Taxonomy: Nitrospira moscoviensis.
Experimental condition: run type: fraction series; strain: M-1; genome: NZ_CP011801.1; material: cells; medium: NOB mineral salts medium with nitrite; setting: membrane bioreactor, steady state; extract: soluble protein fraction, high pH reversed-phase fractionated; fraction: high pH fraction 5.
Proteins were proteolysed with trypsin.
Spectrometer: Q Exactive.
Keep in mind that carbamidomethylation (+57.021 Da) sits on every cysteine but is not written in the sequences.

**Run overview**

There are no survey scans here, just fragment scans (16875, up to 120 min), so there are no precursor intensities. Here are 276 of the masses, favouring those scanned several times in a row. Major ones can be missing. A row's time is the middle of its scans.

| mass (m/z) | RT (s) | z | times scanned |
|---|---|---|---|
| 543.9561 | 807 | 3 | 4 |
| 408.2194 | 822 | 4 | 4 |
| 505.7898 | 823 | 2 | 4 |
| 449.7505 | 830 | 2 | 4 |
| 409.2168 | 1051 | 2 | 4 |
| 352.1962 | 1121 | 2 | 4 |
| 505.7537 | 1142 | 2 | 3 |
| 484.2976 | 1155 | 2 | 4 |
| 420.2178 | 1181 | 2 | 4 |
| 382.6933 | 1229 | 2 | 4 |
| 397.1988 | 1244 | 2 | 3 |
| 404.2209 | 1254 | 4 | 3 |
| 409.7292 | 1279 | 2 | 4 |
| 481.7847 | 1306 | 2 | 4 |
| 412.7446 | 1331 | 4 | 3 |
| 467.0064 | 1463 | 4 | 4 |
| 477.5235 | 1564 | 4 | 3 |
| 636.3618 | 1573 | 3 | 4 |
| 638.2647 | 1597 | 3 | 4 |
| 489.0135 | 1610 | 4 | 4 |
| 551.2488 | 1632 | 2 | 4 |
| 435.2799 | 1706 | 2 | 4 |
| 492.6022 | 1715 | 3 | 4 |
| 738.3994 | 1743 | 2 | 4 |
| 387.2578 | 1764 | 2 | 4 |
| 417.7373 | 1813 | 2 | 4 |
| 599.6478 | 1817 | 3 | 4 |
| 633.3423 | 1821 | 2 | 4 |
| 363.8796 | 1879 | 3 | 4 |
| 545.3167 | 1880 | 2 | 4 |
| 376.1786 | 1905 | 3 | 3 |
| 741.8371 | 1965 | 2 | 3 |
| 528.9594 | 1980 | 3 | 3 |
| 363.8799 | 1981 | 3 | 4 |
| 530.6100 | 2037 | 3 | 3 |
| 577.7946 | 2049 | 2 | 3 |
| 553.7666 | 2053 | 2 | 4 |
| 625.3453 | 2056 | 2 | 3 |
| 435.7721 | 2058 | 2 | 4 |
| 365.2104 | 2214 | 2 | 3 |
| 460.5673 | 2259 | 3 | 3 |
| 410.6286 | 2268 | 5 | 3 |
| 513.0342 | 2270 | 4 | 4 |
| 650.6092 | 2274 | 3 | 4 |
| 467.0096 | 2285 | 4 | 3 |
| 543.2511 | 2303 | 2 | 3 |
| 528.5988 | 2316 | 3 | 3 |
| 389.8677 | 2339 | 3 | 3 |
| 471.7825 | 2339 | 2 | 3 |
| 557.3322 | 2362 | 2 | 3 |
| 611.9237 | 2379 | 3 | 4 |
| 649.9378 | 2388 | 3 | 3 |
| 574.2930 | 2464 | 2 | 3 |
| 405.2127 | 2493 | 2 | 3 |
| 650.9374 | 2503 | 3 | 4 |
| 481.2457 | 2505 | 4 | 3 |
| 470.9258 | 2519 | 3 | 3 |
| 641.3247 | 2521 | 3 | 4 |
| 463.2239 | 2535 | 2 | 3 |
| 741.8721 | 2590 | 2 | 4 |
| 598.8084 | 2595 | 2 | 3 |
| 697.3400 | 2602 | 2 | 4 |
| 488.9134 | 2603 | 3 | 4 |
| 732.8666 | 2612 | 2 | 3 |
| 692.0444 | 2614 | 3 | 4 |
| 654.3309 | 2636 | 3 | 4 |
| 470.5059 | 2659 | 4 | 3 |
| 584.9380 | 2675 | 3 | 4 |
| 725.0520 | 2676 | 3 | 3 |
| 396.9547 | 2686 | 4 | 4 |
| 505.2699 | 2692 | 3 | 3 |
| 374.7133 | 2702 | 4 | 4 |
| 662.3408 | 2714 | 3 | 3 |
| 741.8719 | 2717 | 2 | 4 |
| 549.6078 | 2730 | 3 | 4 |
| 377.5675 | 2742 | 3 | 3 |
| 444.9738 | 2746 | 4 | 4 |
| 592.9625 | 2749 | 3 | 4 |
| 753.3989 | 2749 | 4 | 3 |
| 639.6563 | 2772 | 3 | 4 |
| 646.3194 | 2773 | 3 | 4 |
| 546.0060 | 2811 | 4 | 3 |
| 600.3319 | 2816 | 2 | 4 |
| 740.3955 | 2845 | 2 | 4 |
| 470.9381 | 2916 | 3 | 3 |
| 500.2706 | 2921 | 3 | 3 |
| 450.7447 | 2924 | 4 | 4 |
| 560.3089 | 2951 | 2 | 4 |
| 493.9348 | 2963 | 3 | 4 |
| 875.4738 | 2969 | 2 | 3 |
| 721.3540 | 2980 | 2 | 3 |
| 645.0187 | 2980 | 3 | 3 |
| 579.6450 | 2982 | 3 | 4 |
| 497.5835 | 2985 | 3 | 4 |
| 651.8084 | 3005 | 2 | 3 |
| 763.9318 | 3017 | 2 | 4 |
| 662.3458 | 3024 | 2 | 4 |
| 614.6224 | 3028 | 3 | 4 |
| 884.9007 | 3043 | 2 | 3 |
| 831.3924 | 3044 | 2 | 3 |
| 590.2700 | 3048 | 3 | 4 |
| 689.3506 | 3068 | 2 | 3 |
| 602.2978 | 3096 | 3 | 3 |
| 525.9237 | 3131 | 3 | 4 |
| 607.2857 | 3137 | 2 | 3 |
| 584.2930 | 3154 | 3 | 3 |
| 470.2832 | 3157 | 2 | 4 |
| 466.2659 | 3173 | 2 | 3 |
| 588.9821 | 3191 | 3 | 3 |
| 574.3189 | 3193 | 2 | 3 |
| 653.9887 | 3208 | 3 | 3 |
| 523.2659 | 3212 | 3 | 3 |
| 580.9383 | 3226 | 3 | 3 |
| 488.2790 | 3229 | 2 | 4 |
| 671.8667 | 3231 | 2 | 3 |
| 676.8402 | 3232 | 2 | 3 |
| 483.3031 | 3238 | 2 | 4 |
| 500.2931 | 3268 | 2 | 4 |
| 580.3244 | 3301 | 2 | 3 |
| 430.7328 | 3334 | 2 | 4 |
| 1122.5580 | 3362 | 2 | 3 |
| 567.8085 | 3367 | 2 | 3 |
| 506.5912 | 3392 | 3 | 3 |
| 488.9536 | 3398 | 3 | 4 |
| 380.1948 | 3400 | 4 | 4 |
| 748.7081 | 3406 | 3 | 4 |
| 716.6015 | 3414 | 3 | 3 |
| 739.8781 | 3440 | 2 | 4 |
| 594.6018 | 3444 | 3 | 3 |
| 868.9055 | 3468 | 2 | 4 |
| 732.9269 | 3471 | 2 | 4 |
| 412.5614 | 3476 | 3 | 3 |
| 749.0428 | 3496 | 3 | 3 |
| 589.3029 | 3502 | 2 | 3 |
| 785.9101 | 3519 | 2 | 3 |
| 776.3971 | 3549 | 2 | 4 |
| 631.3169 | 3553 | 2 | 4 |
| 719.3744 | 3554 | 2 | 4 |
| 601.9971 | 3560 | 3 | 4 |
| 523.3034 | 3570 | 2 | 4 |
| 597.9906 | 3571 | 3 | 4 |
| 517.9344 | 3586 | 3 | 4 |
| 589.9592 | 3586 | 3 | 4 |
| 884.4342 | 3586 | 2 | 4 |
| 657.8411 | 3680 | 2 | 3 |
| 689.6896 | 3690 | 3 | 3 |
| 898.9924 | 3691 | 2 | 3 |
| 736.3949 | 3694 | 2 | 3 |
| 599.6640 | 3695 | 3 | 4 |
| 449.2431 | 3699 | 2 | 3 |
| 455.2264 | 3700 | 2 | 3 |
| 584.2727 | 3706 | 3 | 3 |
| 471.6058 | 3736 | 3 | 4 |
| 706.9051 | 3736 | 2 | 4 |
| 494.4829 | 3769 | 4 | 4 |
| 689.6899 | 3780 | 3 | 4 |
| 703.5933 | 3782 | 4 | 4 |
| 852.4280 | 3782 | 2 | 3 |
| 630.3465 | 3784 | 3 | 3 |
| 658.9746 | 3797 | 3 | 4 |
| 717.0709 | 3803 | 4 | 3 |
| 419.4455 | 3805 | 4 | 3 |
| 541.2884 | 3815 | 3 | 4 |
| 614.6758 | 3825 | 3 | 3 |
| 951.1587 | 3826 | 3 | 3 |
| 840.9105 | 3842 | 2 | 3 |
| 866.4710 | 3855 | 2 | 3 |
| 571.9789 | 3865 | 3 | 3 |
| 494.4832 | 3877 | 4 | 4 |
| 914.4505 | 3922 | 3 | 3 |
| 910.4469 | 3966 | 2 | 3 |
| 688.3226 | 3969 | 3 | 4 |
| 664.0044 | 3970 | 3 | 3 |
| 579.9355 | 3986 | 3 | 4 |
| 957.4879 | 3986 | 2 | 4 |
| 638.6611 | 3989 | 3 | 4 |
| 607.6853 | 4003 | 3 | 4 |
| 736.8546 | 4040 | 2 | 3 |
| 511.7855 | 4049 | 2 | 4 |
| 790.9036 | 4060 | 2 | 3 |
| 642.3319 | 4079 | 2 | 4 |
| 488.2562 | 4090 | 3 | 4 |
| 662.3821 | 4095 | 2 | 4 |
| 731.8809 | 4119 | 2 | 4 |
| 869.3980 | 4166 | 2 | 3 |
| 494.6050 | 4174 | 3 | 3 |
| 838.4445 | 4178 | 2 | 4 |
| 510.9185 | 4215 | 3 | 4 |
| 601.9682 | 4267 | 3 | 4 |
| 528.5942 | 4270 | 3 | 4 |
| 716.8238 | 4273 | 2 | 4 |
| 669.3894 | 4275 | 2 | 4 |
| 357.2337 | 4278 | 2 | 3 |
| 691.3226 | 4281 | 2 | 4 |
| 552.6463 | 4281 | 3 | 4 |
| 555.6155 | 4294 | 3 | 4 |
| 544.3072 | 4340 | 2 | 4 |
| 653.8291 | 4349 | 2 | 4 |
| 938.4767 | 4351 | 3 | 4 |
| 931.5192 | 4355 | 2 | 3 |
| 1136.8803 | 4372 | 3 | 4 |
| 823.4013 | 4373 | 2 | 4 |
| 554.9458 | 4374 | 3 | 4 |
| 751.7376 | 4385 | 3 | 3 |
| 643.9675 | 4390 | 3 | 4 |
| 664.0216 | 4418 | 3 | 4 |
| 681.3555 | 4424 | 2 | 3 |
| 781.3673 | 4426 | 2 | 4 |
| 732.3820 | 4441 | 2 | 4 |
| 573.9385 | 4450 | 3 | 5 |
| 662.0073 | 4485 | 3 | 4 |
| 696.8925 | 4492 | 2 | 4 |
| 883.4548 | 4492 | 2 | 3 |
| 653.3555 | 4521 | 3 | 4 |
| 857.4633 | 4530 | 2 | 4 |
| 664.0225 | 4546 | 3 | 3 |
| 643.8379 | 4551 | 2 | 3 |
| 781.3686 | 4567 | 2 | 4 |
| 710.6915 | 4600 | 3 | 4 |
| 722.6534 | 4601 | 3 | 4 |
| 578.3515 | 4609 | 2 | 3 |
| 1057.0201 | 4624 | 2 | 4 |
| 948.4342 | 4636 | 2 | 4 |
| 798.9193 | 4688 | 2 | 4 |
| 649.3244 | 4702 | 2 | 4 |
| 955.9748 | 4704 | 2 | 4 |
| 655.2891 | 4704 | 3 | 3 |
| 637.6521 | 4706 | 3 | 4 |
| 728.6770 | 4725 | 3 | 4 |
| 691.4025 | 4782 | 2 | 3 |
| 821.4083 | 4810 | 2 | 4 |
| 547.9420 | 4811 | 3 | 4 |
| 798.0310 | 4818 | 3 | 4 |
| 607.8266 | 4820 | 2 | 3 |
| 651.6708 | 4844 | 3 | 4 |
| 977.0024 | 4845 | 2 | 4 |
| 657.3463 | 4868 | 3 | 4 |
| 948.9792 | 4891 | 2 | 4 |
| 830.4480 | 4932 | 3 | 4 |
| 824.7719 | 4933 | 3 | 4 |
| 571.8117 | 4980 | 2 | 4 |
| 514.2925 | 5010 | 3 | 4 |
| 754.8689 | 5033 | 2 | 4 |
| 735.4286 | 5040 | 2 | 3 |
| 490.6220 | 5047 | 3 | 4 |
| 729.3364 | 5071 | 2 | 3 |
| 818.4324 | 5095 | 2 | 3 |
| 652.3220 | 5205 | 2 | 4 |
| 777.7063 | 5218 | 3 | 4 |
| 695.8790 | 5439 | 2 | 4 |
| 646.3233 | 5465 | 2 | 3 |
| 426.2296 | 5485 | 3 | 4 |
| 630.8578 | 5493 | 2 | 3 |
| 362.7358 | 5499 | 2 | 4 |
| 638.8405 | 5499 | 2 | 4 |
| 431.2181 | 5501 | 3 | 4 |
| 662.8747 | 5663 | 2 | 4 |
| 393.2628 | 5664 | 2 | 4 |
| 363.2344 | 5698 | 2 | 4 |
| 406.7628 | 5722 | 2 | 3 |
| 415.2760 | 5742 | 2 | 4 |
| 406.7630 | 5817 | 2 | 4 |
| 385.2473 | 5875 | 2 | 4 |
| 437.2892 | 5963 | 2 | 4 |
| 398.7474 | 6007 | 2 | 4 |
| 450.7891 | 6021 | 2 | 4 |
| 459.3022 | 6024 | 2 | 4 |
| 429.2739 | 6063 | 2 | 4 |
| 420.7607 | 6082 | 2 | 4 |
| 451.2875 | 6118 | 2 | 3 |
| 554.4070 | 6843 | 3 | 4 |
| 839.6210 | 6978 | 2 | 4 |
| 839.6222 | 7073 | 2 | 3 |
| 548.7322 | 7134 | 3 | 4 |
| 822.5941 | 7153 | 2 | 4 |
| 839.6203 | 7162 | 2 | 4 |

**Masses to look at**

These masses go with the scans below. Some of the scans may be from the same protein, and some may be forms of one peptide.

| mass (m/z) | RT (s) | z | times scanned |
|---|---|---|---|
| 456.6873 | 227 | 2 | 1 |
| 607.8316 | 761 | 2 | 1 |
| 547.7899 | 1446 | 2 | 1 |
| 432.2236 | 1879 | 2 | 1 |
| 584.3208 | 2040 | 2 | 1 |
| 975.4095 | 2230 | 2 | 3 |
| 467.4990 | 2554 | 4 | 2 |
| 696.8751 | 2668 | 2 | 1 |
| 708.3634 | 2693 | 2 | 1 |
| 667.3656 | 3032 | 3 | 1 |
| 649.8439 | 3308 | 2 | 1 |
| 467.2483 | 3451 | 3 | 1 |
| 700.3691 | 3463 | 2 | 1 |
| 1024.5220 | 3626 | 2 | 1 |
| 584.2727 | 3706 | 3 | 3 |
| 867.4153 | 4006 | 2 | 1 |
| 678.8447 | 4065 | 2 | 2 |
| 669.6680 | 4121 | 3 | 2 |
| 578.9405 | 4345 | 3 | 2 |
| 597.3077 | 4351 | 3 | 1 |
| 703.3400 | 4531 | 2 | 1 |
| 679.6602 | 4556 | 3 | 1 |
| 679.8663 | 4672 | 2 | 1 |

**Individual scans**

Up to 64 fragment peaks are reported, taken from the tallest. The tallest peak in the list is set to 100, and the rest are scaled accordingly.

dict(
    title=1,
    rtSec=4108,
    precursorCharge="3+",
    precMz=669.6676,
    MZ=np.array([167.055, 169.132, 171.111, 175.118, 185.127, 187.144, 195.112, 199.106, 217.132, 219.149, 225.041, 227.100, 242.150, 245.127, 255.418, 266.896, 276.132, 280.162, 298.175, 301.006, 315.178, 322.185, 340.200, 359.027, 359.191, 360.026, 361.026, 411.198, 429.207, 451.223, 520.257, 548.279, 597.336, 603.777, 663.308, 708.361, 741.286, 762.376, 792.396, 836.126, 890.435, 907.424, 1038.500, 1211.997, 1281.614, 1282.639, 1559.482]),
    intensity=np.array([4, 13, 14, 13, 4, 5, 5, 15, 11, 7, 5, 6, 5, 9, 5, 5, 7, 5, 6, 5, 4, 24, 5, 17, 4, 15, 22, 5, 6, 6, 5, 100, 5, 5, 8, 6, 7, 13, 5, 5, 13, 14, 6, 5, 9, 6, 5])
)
Proposed peptide: TPVGNKEPFFQVDPEFR (0.99)
Protein: Type-2 restriction enzyme PaeR7I (paeR7IR, A0A0K2GCR1)
Ions assigned: 171.11 a2; 175.12 y1; 199.11 b2; 217.13 int. PF-CO; 227.10 int. EP; 245.13 int. PF; 276.13 int. FQ; 280.16 b3-H2O; 298.18 b3; 322.19 y2; 429.21 int. GNKE; 451.22 y3; 548.28 y4; 597.34 b6; 663.31 y5; 708.36 b7-H2O; 762.38 y6; 890.44 y7; 1281.61 y10

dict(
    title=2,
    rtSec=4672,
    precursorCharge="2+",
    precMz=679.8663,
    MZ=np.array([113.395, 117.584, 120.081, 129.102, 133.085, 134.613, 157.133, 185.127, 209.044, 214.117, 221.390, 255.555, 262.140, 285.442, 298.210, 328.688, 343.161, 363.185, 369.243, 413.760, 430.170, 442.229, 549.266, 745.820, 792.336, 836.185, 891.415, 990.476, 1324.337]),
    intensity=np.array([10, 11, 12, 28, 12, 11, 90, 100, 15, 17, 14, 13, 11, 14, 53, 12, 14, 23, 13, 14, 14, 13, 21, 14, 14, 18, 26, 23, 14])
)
Proposed peptide: ALLAVVNEWTDK (0.99)
Protein: Alternative thymidylate synthase-like protein (NITMOv2_4862, A0A0K2GJU8)
Ions assigned: 129.10 y1-H2O; 157.13 a2; 185.13 b2; 214.12 int. VN; 262.14 y2; 298.21 b3; 343.16 int. VNE; 363.19 y3; 369.24 b4; 430.17 int. NEW; 442.23 int. VVNE; 549.27 y4; 792.34 y6; 891.42 y7; 990.48 y8

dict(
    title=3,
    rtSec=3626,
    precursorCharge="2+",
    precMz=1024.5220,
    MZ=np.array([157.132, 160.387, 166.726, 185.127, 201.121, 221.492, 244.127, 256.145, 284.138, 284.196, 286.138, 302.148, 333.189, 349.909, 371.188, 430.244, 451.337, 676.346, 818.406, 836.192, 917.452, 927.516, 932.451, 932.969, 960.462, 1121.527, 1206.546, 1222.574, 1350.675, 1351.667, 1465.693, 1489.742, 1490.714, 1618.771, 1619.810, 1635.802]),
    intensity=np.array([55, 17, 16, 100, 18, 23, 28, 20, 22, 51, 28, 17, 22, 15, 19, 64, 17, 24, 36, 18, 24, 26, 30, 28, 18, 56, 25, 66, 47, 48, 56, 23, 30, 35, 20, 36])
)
Proposed peptide: ALVEGIDKTGFSRDEPWK (0.99)
Protein: Putative Nitrite oxidoreductase, beta subunit (NITMOv2_4533, A0A0K2GJX9)
Ions assigned: 157.13 a2; 185.13 b2; 244.13 int. DK; 256.15 int. PW-CO; 284.14 int. PW; 284.20 b3; 286.14 int. VEG; 333.19 y2; 430.24 y3; 818.41 y14^2; 917.45 y7; 927.52 b9; 932.45 y16^2; 1121.53 y9; 1222.57 y10; 1350.68 y11; 1351.67 y11 isotope; 1465.69 y12; 1489.74 b14; 1618.77 y14-NH3; 1635.80 y14

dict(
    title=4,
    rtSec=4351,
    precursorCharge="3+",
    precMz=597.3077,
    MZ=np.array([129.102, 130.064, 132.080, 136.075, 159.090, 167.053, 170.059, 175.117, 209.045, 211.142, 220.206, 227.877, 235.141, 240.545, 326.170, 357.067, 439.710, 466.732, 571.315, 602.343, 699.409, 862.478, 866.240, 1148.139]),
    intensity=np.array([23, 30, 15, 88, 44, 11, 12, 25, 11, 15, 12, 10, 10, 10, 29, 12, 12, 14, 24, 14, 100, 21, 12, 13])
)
Proposed peptide: no peptide assigned

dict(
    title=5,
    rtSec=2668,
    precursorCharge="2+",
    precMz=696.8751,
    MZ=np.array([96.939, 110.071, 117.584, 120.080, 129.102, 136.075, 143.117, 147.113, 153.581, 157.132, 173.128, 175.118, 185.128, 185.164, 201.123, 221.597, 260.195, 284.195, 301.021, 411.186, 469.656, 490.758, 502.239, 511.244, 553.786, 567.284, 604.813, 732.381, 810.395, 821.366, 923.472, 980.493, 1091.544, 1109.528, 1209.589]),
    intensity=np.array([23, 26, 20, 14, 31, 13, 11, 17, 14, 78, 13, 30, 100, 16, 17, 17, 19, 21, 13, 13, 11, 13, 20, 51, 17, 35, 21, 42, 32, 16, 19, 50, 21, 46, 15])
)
Relative to scan 3, this peptide measures about 655.29 Da lighter. The peaks in common include scan 3's b2 and b3. Shifted by that mass, divided by the ion's charge: that scan's y10 to 567.28 (y5 here), y14^2 to 490.76 (y9^2 here), y16^2 to 604.81 (y11^2 here).
Proposed peptide: ALVEGIDKTGFSR (0.99)
Protein: Putative Nitrite oxidoreductase, beta subunit (NITMOv2_4533, A0A0K2GJX9)
Ions assigned: 120.08 imm F; 157.13 a2; 175.12 y1; 185.13 b2; 284.20 b3; 490.76 y9^2; 567.28 y5; 604.81 y11^2; 1091.54 y10-H2O

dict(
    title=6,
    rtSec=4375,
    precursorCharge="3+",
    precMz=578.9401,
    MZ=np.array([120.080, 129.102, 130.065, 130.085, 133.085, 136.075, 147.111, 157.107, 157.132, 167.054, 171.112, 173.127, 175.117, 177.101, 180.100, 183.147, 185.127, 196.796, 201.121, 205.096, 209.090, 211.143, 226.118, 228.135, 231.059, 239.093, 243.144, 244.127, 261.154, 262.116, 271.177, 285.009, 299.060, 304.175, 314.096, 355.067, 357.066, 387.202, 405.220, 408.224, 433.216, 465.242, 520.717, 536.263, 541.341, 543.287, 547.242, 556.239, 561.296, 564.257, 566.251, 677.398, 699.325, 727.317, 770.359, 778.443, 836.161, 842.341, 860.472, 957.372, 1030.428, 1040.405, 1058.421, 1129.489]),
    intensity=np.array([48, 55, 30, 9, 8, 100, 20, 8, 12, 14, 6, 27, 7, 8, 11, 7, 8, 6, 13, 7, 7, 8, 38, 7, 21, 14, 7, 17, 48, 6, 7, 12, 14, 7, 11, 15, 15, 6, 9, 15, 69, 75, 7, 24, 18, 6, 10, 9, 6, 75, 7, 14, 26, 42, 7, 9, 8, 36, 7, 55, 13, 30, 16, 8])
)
Proposed peptide: RFEMYN(deam)DTVLGFNK (0.99)
Protein: Putative Nitrite oxidoreductase, beta subunit (NITMOv2_4533, A0A0K2GJX9)
Ions assigned: 120.08 imm F; 129.10 y1-H2O; 130.09 y1-NH3; 136.08 imm Y; 147.11 y1; 171.11 int. LG; 173.13 int. TV-CO; 177.10 int. GF-CO; 201.12 int. TV; 205.10 int. GF; 231.06 int. N(deam)D; 243.14 y2-H2O; 244.13 y2-NH3; 261.15 y2; 262.12 int. FN; 304.18 b2; 405.22 a3; 408.22 y3; 433.22 b3; 465.24 y4; 536.26 a4; 561.30 y5-NH3; 564.26 b4; 677.40 y6; 699.33 a5; 727.32 b5; 778.44 y7; 842.34 b6; 957.37 b7; 1030.43 a8; 1040.41 b8-H2O; 1058.42 b8

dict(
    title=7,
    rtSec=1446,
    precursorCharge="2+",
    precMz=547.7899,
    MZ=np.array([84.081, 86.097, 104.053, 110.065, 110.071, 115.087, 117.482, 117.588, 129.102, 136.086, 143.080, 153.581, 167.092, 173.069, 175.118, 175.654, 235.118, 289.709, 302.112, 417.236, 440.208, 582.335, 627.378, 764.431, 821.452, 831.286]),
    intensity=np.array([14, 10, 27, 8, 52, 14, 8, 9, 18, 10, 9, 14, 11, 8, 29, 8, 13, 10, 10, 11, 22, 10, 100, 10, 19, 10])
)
Proposed peptide: AAMGHPLLER (0.99)
Protein: Glycine--tRNA ligase alpha subunit (glyQ, A0A0K2GF60)
Ions assigned: 86.10 imm L/I; 104.05 imm M; 110.07 imm H; 115.09 a2; 143.08 b2; 175.12 y1; 235.12 int. HP; 417.24 y3; 627.38 y5; 764.43 y6; 821.45 y7

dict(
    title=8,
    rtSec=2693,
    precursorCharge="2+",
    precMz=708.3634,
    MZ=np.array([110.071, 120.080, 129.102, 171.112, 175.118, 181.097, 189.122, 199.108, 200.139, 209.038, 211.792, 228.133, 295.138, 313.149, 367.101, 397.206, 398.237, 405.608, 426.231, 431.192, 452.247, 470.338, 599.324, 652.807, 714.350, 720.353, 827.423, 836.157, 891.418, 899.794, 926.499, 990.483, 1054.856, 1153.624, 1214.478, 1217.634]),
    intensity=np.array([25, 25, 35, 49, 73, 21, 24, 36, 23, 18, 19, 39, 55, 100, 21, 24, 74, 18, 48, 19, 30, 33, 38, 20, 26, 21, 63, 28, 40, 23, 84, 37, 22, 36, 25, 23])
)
Proposed peptide: PTNIVIDNNLM(ox)R (0.90)
Protein: Antitoxin VapB11 (NITMOv2_3725, A0A0K2GHL0)
Ions assigned: 171.11 a2; 175.12 y1; 181.10 b2-H2O; 199.11 b2; 295.14 b3-H2O; 313.15 b3; 398.24 a4; 426.23 b4; 599.32 y5-CH4SO; 714.35 y6-CH4SO; 891.42 y7; 926.50 y8-CH4SO; 1153.62 y10-CH4SO; 1217.63 y10

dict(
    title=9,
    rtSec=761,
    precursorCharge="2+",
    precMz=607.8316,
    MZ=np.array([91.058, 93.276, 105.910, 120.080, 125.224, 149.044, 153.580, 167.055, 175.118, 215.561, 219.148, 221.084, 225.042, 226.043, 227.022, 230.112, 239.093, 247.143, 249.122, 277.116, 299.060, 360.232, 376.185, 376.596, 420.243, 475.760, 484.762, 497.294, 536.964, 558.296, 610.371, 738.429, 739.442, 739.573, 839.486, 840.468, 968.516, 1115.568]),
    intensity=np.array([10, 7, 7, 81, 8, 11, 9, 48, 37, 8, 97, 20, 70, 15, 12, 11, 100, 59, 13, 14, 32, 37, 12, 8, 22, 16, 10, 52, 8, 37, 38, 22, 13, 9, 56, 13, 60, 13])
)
Proposed peptide: VFETQIHGKR (0.99)
Protein: Putative Nitrite oxidoreductase, beta subunit (NITMOv2_4533, A0A0K2GJX9)
Ions assigned: 120.08 imm F; 175.12 y1; 219.15 a2; 230.11 int. TQ; 247.14 b2; 249.12 int. FE-CO; 277.12 int. FE; 360.23 y3; 376.19 b3; 420.24 y7^2; 475.76 y8-H2O^2; 484.76 y8^2; 497.29 y4; 558.30 y9^2; 610.37 y5; 738.43 y6; 839.49 y7; 968.52 y8

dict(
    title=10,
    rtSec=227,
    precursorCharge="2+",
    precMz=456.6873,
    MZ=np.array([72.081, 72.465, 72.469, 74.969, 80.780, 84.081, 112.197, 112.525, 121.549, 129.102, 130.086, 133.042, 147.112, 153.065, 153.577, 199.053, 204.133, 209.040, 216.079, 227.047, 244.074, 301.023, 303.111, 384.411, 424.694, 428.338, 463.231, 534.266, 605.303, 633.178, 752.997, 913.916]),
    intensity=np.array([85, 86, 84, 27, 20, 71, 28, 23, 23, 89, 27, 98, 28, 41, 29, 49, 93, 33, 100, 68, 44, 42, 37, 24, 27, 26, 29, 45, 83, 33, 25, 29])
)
Proposed peptide: CM(ox)AACVGK (0.99)
Protein: Putative Nitrite oxidoreductase, beta subunit (NITMOv2_4533, A0A0K2GJX9)
Ions assigned: 72.08 imm V; 84.08 imm K-NH3; 129.10 y1-H2O; 130.09 y1-NH3; 133.04 a1; 147.11 y1; 204.13 y2; 244.07 b2-CH4SO; 303.11 int. AAC; 463.23 y4; 534.27 y5; 605.30 y6

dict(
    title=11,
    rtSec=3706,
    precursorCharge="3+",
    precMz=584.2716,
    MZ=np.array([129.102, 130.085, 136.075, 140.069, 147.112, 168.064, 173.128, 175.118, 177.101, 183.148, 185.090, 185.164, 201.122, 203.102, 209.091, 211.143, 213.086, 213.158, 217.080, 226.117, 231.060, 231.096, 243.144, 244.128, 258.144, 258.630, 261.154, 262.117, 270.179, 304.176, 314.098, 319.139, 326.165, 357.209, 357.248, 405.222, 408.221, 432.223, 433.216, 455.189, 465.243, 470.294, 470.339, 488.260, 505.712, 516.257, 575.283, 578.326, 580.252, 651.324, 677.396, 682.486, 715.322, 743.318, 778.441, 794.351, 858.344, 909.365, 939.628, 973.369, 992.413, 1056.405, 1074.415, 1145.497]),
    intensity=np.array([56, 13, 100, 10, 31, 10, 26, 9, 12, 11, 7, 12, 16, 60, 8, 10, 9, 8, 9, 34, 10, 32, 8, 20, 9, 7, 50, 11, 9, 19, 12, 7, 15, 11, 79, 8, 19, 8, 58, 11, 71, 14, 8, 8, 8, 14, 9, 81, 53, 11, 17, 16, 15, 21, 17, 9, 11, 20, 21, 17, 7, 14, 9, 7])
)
Compared with scan 6, this peptide measures about 15.99 Da heavier. Shared peaks include scan 6's b2, b3, y1, y2, y3, y4, y6 and y7. Shifted by that mass: scan 6's b4 to 580.25, b5 to 743.32, b6 to 858.34, b7 to 973.37, b8 to 1074.42.
Proposed peptide: RFEM(ox)YN(deam)DTVLGFNK (0.99)
Protein: Putative Nitrite oxidoreductase, beta subunit (NITMOv2_4533, A0A0K2GJX9)
Ions assigned: 129.10 y1-H2O; 130.09 y1-NH3; 136.08 imm Y; 147.11 y1; 173.13 int. TV-CO; 185.16 int. VL-CO; 201.12 int. TV; 213.16 int. VL; 217.08 int. DT; 231.06 int. N(deam)D; 243.14 y2-H2O; 244.13 y2-NH3; 261.15 y2; 262.12 int. FN; 270.18 int. VLG; 304.18 b2; 319.14 int. GFN; 405.22 a3; 408.22 y3; 432.22 int. LGFN; 433.22 b3; 465.24 y4; 516.26 b4-CH4SO; 578.33 y5; 580.25 b4; 677.40 y6; 715.32 y12-H2O^2; 743.32 b5; 778.44 y7; 858.34 b6; 909.37 b7-CH4SO; 973.37 b7; 1056.41 b8-H2O; 1074.42 b8

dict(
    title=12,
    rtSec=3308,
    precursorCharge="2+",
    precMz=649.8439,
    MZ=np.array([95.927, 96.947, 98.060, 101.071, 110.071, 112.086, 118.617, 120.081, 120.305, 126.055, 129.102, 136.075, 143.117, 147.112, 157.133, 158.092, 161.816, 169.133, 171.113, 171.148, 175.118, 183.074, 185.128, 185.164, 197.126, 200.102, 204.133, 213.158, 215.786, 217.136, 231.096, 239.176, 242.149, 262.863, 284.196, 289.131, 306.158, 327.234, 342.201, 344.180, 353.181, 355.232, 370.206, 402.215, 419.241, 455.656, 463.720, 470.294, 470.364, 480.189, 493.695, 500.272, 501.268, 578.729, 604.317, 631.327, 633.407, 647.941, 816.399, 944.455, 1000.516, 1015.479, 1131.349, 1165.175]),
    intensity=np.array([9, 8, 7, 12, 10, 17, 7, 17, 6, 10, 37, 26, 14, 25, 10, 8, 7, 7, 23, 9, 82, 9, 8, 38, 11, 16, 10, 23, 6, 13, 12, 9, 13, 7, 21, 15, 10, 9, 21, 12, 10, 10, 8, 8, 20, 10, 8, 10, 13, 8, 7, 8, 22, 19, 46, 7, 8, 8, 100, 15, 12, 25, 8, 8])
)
Proposed peptide: LGIAQPDANLMR (0.99)
Protein: HTH cro/C1-type domain-containing protein (NITMOv2_0066, A0A0K2G6E3)
Ions assigned: 101.07 imm Q; 112.09 imm R-NH3; 143.12 a2; 158.09 y1-NH3; 171.11 b2; 175.12 y1; 242.15 int. GIA; 284.20 b3; 289.13 y2-NH3; 306.16 y2; 327.23 a4; 355.23 b4; 370.21 int. GIAQ; 402.22 y3-NH3; 419.24 y3; 604.32 y5; 816.40 y7; 944.46 y8

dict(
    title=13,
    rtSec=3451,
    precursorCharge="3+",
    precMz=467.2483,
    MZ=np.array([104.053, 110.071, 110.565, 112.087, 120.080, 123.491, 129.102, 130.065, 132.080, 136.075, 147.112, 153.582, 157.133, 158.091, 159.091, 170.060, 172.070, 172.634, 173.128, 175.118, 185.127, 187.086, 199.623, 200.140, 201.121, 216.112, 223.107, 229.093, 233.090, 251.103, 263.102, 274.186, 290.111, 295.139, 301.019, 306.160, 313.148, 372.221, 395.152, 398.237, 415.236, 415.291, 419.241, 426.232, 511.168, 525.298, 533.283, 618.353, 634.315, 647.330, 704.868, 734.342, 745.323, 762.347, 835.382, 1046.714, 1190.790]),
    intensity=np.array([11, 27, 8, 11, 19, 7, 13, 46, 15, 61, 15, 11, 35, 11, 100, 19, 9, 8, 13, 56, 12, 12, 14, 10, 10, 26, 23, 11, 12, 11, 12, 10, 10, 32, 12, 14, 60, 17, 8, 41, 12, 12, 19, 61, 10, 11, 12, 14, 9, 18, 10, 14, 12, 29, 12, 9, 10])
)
Relative to scan 8, the neutral mass is about 15.99 Da lighter. Shared peaks include that scan's b3, b4 and y1.
Proposed peptide: PTNIVIDNNLMR (0.99)
Protein: Antitoxin VapB11 (NITMOv2_3725, A0A0K2GHL0)
Ions assigned: 104.05 imm M; 112.09 imm R-NH3; 153.58 y2^2; 158.09 y1-NH3; 175.12 y1; 295.14 b3-H2O; 306.16 y2; 313.15 b3; 398.24 a4; 419.24 y3; 426.23 b4; 525.30 b5; 533.28 y4; 647.33 y5; 745.32 y6-NH3; 762.35 y6

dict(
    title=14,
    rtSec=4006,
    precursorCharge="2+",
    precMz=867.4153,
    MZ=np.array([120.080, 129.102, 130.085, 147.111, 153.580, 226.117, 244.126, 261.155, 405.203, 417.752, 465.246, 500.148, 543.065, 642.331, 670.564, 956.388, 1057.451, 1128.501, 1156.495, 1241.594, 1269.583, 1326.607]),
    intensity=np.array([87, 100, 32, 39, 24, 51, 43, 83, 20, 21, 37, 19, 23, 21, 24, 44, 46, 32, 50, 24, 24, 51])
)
Relative to scan 6, the neutral mass is about 0.98 Da lighter. Recurring here: that scan's y1, y2 and y4. Shifted by that mass: that scan's b7 to 956.39, b8 to 1057.45.
Proposed peptide: RFEMYNDTVLGFNK (0.99)
Protein: Putative Nitrite oxidoreductase, beta subunit (NITMOv2_4533, A0A0K2GJX9)
Ions assigned: 120.08 imm F; 129.10 y1-H2O; 130.09 y1-NH3; 147.11 y1; 244.13 y2-NH3; 261.16 y2; 465.25 y4; 956.39 b7; 1057.45 b8; 1128.50 a9; 1156.50 b9; 1241.59 a10; 1269.58 b10; 1326.61 b11

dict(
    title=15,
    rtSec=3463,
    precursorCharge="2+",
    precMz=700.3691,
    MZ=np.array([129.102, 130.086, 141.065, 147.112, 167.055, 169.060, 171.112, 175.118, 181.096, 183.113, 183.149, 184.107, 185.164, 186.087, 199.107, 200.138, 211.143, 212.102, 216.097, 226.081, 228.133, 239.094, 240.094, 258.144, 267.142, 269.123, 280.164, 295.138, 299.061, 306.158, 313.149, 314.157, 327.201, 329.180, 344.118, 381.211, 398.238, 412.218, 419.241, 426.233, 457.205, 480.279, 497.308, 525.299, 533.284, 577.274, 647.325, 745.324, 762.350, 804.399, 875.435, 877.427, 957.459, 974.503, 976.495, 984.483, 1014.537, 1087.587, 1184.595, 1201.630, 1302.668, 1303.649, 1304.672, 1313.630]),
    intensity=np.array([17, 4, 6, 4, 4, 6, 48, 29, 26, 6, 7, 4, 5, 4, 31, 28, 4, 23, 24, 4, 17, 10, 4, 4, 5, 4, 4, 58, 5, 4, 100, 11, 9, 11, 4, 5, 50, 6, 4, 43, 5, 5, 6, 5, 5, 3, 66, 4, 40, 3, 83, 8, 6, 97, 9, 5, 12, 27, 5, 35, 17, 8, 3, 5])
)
Same neutral mass as scan 13, at another charge and at about the same time. Shared peaks include that scan's b4, b5, y1, y2, y3, y4, y5 and y6.
Proposed peptide: PTNIVIDNNLMR (0.99)
Protein: Antitoxin VapB11 (NITMOv2_3725, A0A0K2GHL0)
Ions assigned: 171.11 a2; 175.12 y1; 181.10 b2-H2O; 199.11 b2; 200.14 int. NI-CO; 216.10 int. TN; 228.13 int. NI; 295.14 b3-H2O; 306.16 y2; 313.15 b3; 327.20 int. NIV; 329.18 int. TNI; 344.12 int. DNN; 398.24 a4; 419.24 y3; 426.23 b4; 457.21 int. IDNN; 497.31 a5; 525.30 b5; 533.28 y4; 647.33 y5; 745.32 y6-NH3; 762.35 y6; 875.44 y7; 974.50 y8; 1087.59 y9; 1184.60 y10-NH3; 1201.63 y10; 1302.67 y11

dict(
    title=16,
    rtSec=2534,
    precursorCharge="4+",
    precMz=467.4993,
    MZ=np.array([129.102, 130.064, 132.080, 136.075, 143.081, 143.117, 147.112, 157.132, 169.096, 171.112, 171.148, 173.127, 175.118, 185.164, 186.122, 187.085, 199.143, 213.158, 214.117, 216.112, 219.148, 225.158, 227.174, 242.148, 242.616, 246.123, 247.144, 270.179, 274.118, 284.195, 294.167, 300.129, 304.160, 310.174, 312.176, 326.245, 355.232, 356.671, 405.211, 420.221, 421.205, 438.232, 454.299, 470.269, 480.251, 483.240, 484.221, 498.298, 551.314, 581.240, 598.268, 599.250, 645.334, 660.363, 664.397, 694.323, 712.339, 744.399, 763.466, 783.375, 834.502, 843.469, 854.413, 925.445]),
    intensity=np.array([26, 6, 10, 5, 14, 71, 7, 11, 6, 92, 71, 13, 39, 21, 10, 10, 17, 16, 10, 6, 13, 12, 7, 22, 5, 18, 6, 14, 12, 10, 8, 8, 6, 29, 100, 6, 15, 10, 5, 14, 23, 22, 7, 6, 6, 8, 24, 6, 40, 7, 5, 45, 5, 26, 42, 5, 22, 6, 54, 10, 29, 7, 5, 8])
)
Proposed peptide: unassigned

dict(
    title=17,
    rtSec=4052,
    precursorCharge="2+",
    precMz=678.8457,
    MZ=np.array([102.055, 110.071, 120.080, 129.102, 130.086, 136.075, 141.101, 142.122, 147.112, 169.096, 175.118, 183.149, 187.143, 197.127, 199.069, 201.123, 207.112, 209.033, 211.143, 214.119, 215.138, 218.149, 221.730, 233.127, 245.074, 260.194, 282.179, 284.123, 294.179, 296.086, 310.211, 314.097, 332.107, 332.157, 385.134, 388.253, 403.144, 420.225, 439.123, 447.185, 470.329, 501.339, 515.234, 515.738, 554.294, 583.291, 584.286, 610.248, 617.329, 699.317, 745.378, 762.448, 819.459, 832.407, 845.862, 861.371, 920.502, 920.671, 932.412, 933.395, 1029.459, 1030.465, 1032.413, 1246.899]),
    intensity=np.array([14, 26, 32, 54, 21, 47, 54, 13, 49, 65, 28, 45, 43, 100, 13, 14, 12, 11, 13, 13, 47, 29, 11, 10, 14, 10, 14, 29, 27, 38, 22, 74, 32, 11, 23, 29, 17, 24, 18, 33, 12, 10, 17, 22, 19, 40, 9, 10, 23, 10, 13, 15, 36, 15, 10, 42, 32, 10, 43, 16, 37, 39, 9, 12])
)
Proposed peptide: LTLPAYDYCIK (0.99)
Protein: Glycine--tRNA ligase alpha subunit (glyQ, A0A0K2GF60)
Ions assigned: 129.10 y1-H2O; 130.09 y1-NH3; 136.08 imm Y; 147.11 y1; 187.14 a2; 197.13 b2-H2O; 215.14 b2; 260.19 y2; 282.18 int. LPA; 310.21 b3-H2O; 332.16 int. PAY; 420.23 y3; 439.12 int. DYC; 447.19 int. PAYD; 515.23 y8^2; 515.74 y8^2 isotope; 583.29 y4; 610.25 int. PAYDY; 861.37 y6; 932.41 y7; 1029.46 y8; 1030.47 y8 isotope

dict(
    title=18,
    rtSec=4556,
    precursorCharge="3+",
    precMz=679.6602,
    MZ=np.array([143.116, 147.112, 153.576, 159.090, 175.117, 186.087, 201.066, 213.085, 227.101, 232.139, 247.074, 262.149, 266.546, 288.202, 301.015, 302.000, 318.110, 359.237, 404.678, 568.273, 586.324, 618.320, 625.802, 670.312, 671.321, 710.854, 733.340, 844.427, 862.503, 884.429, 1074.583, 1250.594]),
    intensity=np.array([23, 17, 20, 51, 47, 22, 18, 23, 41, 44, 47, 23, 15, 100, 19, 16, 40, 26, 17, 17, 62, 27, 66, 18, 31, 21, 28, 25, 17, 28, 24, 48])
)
Proposed peptide: MDAWIGLPEYKDNLESR (0.99)
Protein: Putative phytochrome sensor protein (NITMOv2_0464, A0A0K2G7K2)
Ions assigned: 159.09 imm W; 175.12 y1; 227.10 int. PE; 247.07 b2; 262.15 y2; 318.11 b3; 568.27 y9-H2O^2; 618.32 y5; 625.80 y10^2; 710.85 y12^2; 733.34 y6; 884.43 b8; 1250.59 y10

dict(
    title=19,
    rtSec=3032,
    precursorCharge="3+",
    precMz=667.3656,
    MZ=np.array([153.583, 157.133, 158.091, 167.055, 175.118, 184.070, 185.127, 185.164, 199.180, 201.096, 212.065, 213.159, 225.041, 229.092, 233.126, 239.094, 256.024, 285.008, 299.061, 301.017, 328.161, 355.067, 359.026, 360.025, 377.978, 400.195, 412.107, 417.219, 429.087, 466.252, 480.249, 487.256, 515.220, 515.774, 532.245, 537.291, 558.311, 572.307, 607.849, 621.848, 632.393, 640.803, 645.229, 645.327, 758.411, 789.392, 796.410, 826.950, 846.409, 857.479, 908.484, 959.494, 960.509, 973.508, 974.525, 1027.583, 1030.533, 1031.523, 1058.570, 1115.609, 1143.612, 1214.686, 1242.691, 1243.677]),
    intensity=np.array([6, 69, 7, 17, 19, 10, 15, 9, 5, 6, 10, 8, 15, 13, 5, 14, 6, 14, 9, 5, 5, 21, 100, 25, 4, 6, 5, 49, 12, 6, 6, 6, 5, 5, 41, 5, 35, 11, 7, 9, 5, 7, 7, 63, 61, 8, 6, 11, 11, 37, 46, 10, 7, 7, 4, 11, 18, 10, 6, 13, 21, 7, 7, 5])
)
Proposed peptide: AIYKRPEDGIVLIDQNR (0.99)
Protein: Putative Nitrite oxidoreductase, beta subunit (NITMOv2_4533, A0A0K2GJX9)
Ions assigned: 157.13 a2; 158.09 y1-NH3; 175.12 y1; 185.13 b2; 185.16 int. IV-CO; 213.16 int. IV; 400.20 y3-NH3; 417.22 y3; 487.26 b8^2; 515.22 y4-NH3; 515.77 b9^2; 532.25 y4; 572.31 b10^2; 621.85 b11^2; 632.39 b5; 645.33 y5; 758.41 y6; 826.95 y14^2; 857.48 y7; 908.48 y15^2; 973.51 b8; 1027.58 y9; 1030.53 b9; 1115.61 a10; 1143.61 b10; 1214.69 a11; 1242.69 b11

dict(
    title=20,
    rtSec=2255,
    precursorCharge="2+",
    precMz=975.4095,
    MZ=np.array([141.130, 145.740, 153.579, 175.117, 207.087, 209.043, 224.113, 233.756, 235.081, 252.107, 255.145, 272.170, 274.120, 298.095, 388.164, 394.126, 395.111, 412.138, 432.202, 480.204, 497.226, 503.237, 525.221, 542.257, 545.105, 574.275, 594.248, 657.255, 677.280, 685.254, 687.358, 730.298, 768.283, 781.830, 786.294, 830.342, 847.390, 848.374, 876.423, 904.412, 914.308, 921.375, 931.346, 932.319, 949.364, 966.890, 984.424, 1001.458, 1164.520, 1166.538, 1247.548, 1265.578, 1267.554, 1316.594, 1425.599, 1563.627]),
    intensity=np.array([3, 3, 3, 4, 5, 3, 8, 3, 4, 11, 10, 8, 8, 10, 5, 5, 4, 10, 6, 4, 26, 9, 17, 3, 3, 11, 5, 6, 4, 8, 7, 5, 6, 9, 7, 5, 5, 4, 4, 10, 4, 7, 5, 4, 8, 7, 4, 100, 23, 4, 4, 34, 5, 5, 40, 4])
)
Proposed peptide: ICNHCTYPGCLAACPR (0.99)
Protein: Putative Nitrite oxidoreductase, beta subunit (NITMOv2_4533, A0A0K2GJX9)
Ions assigned: 175.12 y1; 224.11 int. NH-CO; 252.11 int. NH; 255.15 y2-NH3; 272.17 y2; 274.12 b2; 298.10 int. HC; 388.16 b3; 412.14 int. CNH; 432.20 y3; 497.23 a4; 503.24 y4; 525.22 b4; 574.28 y5; 657.26 a5; 685.25 b5; 687.36 y6; 768.28 b6-H2O; 781.83 y13^2; 786.29 b6; 830.34 y14-NH3^2; 847.39 y7; 904.41 y8; 931.35 b7-H2O; 949.36 b7; 966.89 p-NH3^2; 984.42 y9-NH3; 1001.46 y9; 1164.52 y10; 1247.55 y11-H2O; 1265.58 y11; 1425.60 y12

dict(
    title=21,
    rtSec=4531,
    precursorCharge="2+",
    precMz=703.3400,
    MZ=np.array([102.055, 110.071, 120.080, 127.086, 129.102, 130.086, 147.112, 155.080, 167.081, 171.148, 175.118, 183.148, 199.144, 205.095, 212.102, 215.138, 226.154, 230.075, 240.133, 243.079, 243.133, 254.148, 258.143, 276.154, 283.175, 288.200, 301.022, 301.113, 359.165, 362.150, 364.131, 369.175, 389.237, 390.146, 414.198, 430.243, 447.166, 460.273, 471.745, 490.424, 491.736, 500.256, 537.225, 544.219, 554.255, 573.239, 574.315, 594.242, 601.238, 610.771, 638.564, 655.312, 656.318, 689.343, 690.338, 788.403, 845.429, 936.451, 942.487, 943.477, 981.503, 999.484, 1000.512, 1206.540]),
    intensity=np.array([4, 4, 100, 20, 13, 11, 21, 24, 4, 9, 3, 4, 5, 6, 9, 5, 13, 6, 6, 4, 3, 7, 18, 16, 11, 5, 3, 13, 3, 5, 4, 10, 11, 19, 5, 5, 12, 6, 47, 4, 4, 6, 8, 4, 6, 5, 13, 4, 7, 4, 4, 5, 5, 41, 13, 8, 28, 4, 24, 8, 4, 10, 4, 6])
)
Proposed peptide: QMFGPGVDNAIEK (0.99)
Protein: Putative Nitrite oxidoreductase, beta subunit (NITMOv2_4533, A0A0K2GJX9)
Ions assigned: 102.06 imm E; 120.08 imm F; 127.09 int. GP-CO; 129.10 y1-H2O; 130.09 y1-NH3; 147.11 y1; 155.08 int. GP; 205.10 int. FG; 212.10 int. GPG; 215.14 int. IE-CO; 230.08 int. DN; 243.08 b2-NH3; 243.13 int. IE; 254.15 int. PGV; 258.14 y2-H2O; 276.15 y2; 301.11 int. DNA; 369.18 int. PGVD; 389.24 y3; 390.15 b3-NH3; 414.20 int. DNAI; 447.17 b4-NH3; 460.27 y4; 471.75 y9^2; 500.26 y10^2; 544.22 b5-NH3; 554.26 int. PGVDNA; 574.32 y5; 601.24 b6-NH3; 689.34 y6; 788.40 y7; 845.43 y8; 942.49 y9; 981.50 y10-H2O

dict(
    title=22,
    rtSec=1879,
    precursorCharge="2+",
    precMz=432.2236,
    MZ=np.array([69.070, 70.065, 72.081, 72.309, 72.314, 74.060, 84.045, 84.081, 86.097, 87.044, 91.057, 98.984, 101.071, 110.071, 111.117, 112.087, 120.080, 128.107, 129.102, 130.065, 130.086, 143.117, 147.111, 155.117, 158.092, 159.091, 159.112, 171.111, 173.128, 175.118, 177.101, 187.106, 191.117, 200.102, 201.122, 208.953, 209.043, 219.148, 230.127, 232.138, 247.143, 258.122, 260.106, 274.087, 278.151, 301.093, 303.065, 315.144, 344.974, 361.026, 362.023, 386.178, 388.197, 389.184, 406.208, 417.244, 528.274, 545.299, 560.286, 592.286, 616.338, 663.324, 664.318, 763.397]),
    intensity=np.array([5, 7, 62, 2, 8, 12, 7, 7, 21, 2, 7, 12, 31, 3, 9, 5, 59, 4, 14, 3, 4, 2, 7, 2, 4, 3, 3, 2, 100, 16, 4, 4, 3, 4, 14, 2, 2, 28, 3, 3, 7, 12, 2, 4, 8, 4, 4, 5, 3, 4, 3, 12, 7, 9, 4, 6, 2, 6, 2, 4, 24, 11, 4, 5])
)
Proposed peptide: TVAWQMK (0.99)
Protein: Alternative thymidylate synthase-like protein (NITMOv2_4862, A0A0K2GJU8)
Ions assigned: 72.08 imm V; 74.06 a1; 84.05 imm Q-NH3; 84.08 imm K-NH3; 101.07 imm Q; 129.10 y1-H2O; 130.09 y1-NH3; 147.11 y1; 159.09 imm W; 173.13 a2; 201.12 b2; 278.15 y2; 386.18 int. AWQ; 388.20 y3-H2O; 389.18 y3-NH3; 406.21 y3; 592.29 y4; 663.32 y5

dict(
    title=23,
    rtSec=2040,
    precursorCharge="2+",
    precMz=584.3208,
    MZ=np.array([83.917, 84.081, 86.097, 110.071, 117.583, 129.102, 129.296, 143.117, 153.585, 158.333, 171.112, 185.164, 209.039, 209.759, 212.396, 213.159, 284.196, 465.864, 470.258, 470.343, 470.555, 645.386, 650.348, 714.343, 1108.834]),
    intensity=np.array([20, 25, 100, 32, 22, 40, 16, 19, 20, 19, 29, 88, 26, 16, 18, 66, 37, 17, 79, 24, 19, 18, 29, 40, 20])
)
Proposed peptide: VIAVAPM(ox)PPEK (0.90)
Protein: Alternative thymidylate synthase-like protein (NITMOv2_4862, A0A0K2GJU8)
Ions assigned: 84.08 imm K-NH3; 86.10 imm L/I; 129.10 y1-H2O; 143.12 int. AV-CO; 171.11 int. AV; 185.16 a2; 213.16 b2; 284.20 b3; 470.26 y4; 650.35 y6-CH4SO; 714.34 y6

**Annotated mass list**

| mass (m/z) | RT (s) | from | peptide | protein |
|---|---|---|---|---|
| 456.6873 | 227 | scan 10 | CM(ox)AACVGK | Putative Nitrite oxidoreductase, beta subunit (A0A0K2GJX9) |
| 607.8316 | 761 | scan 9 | VFETQIHGKR | Putative Nitrite oxidoreductase, beta subunit (A0A0K2GJX9) |
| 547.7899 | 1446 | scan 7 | AAMGHPLLER | glyQ |
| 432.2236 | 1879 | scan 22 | TVAWQMK | Alternative thymidylate synthase-like protein (A0A0K2GJU8) |
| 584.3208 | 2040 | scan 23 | VIAVAPM(ox)PPEK | Alternative thymidylate synthase-like protein (A0A0K2GJU8) |
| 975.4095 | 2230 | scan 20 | ICNHCTYPGCLAACPR | Putative Nitrite oxidoreductase, beta subunit (A0A0K2GJX9) |
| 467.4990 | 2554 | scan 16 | no label | - |
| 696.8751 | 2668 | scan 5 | ALVEGIDKTGFSR | Putative Nitrite oxidoreductase, beta subunit (A0A0K2GJX9) |
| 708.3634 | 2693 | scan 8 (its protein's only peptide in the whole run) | PTNIVIDNNLM(ox)R | Antitoxin VapB11 (A0A0K2GHL0) (rests on one peptide) |
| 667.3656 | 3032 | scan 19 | AIYKRPEDGIVLIDQNR | Putative Nitrite oxidoreductase, beta subunit (A0A0K2GJX9) |
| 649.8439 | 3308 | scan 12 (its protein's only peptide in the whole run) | LGIAQPDANLMR | HTH cro/C1-type domain-containing protein (A0A0K2G6E3) (rests on one peptide) |
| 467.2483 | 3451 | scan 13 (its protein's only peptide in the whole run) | PTNIVIDNNLMR | Antitoxin VapB11 (A0A0K2GHL0) (rests on one peptide) |
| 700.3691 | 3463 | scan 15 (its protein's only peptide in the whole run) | PTNIVIDNNLMR | Antitoxin VapB11 (A0A0K2GHL0) (rests on one peptide) |
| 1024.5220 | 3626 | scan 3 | ALVEGIDKTGFSRDEPWK | Putative Nitrite oxidoreductase, beta subunit (A0A0K2GJX9) |
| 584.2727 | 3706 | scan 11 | RFEM(ox)YN(deam)DTVLGFNK | Putative Nitrite oxidoreductase, beta subunit (A0A0K2GJX9) |
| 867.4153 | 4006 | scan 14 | RFEMYNDTVLGFNK | Putative Nitrite oxidoreductase, beta subunit (A0A0K2GJX9) |
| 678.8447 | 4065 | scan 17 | LTLPAYDYCIK | glyQ |
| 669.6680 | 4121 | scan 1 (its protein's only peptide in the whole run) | TPVGNKEPFFQVDPEFR | paeR7IR (rests on one peptide) |
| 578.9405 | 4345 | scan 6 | RFEMYN(deam)DTVLGFNK | Putative Nitrite oxidoreductase, beta subunit (A0A0K2GJX9) |
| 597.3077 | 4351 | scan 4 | no label | - |
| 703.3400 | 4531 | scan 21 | QMFGPGVDNAIEK | Putative Nitrite oxidoreductase, beta subunit (A0A0K2GJX9) |
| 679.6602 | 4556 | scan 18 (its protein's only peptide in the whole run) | MDAWIGLPEYKDNLESR | Putative phytochrome sensor protein (A0A0K2G7K2) (rests on one peptide) |
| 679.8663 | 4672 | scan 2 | ALLAVVNEWTDK | Alternative thymidylate synthase-like protein (A0A0K2GJU8) |

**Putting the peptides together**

- Scans 2, 22 and 23: 3 peptides of Alternative thymidylate synthase-like protein (NITMOv2_4862, A0A0K2GJU8). These scans cover residues 10-20, 313-324 and 462-468 of its 495 residues.
- Scans 3, 5, 6, 9, 10, 11, 14, 19, 20 and 21: 8 peptides of Putative Nitrite oxidoreductase, beta subunit (NITMOv2_4533, A0A0K2GJX9). These scans cover residues 149-166, 185-200, 202-218, 269-276, 337-349 and 382-404 of its 429 residues.
- Scans 7 and 17: 2 peptides of Glycine--tRNA ligase alpha subunit (glyQ, A0A0K2GF60). These scans cover residues 231-241 and 283-292 of its 307 residues.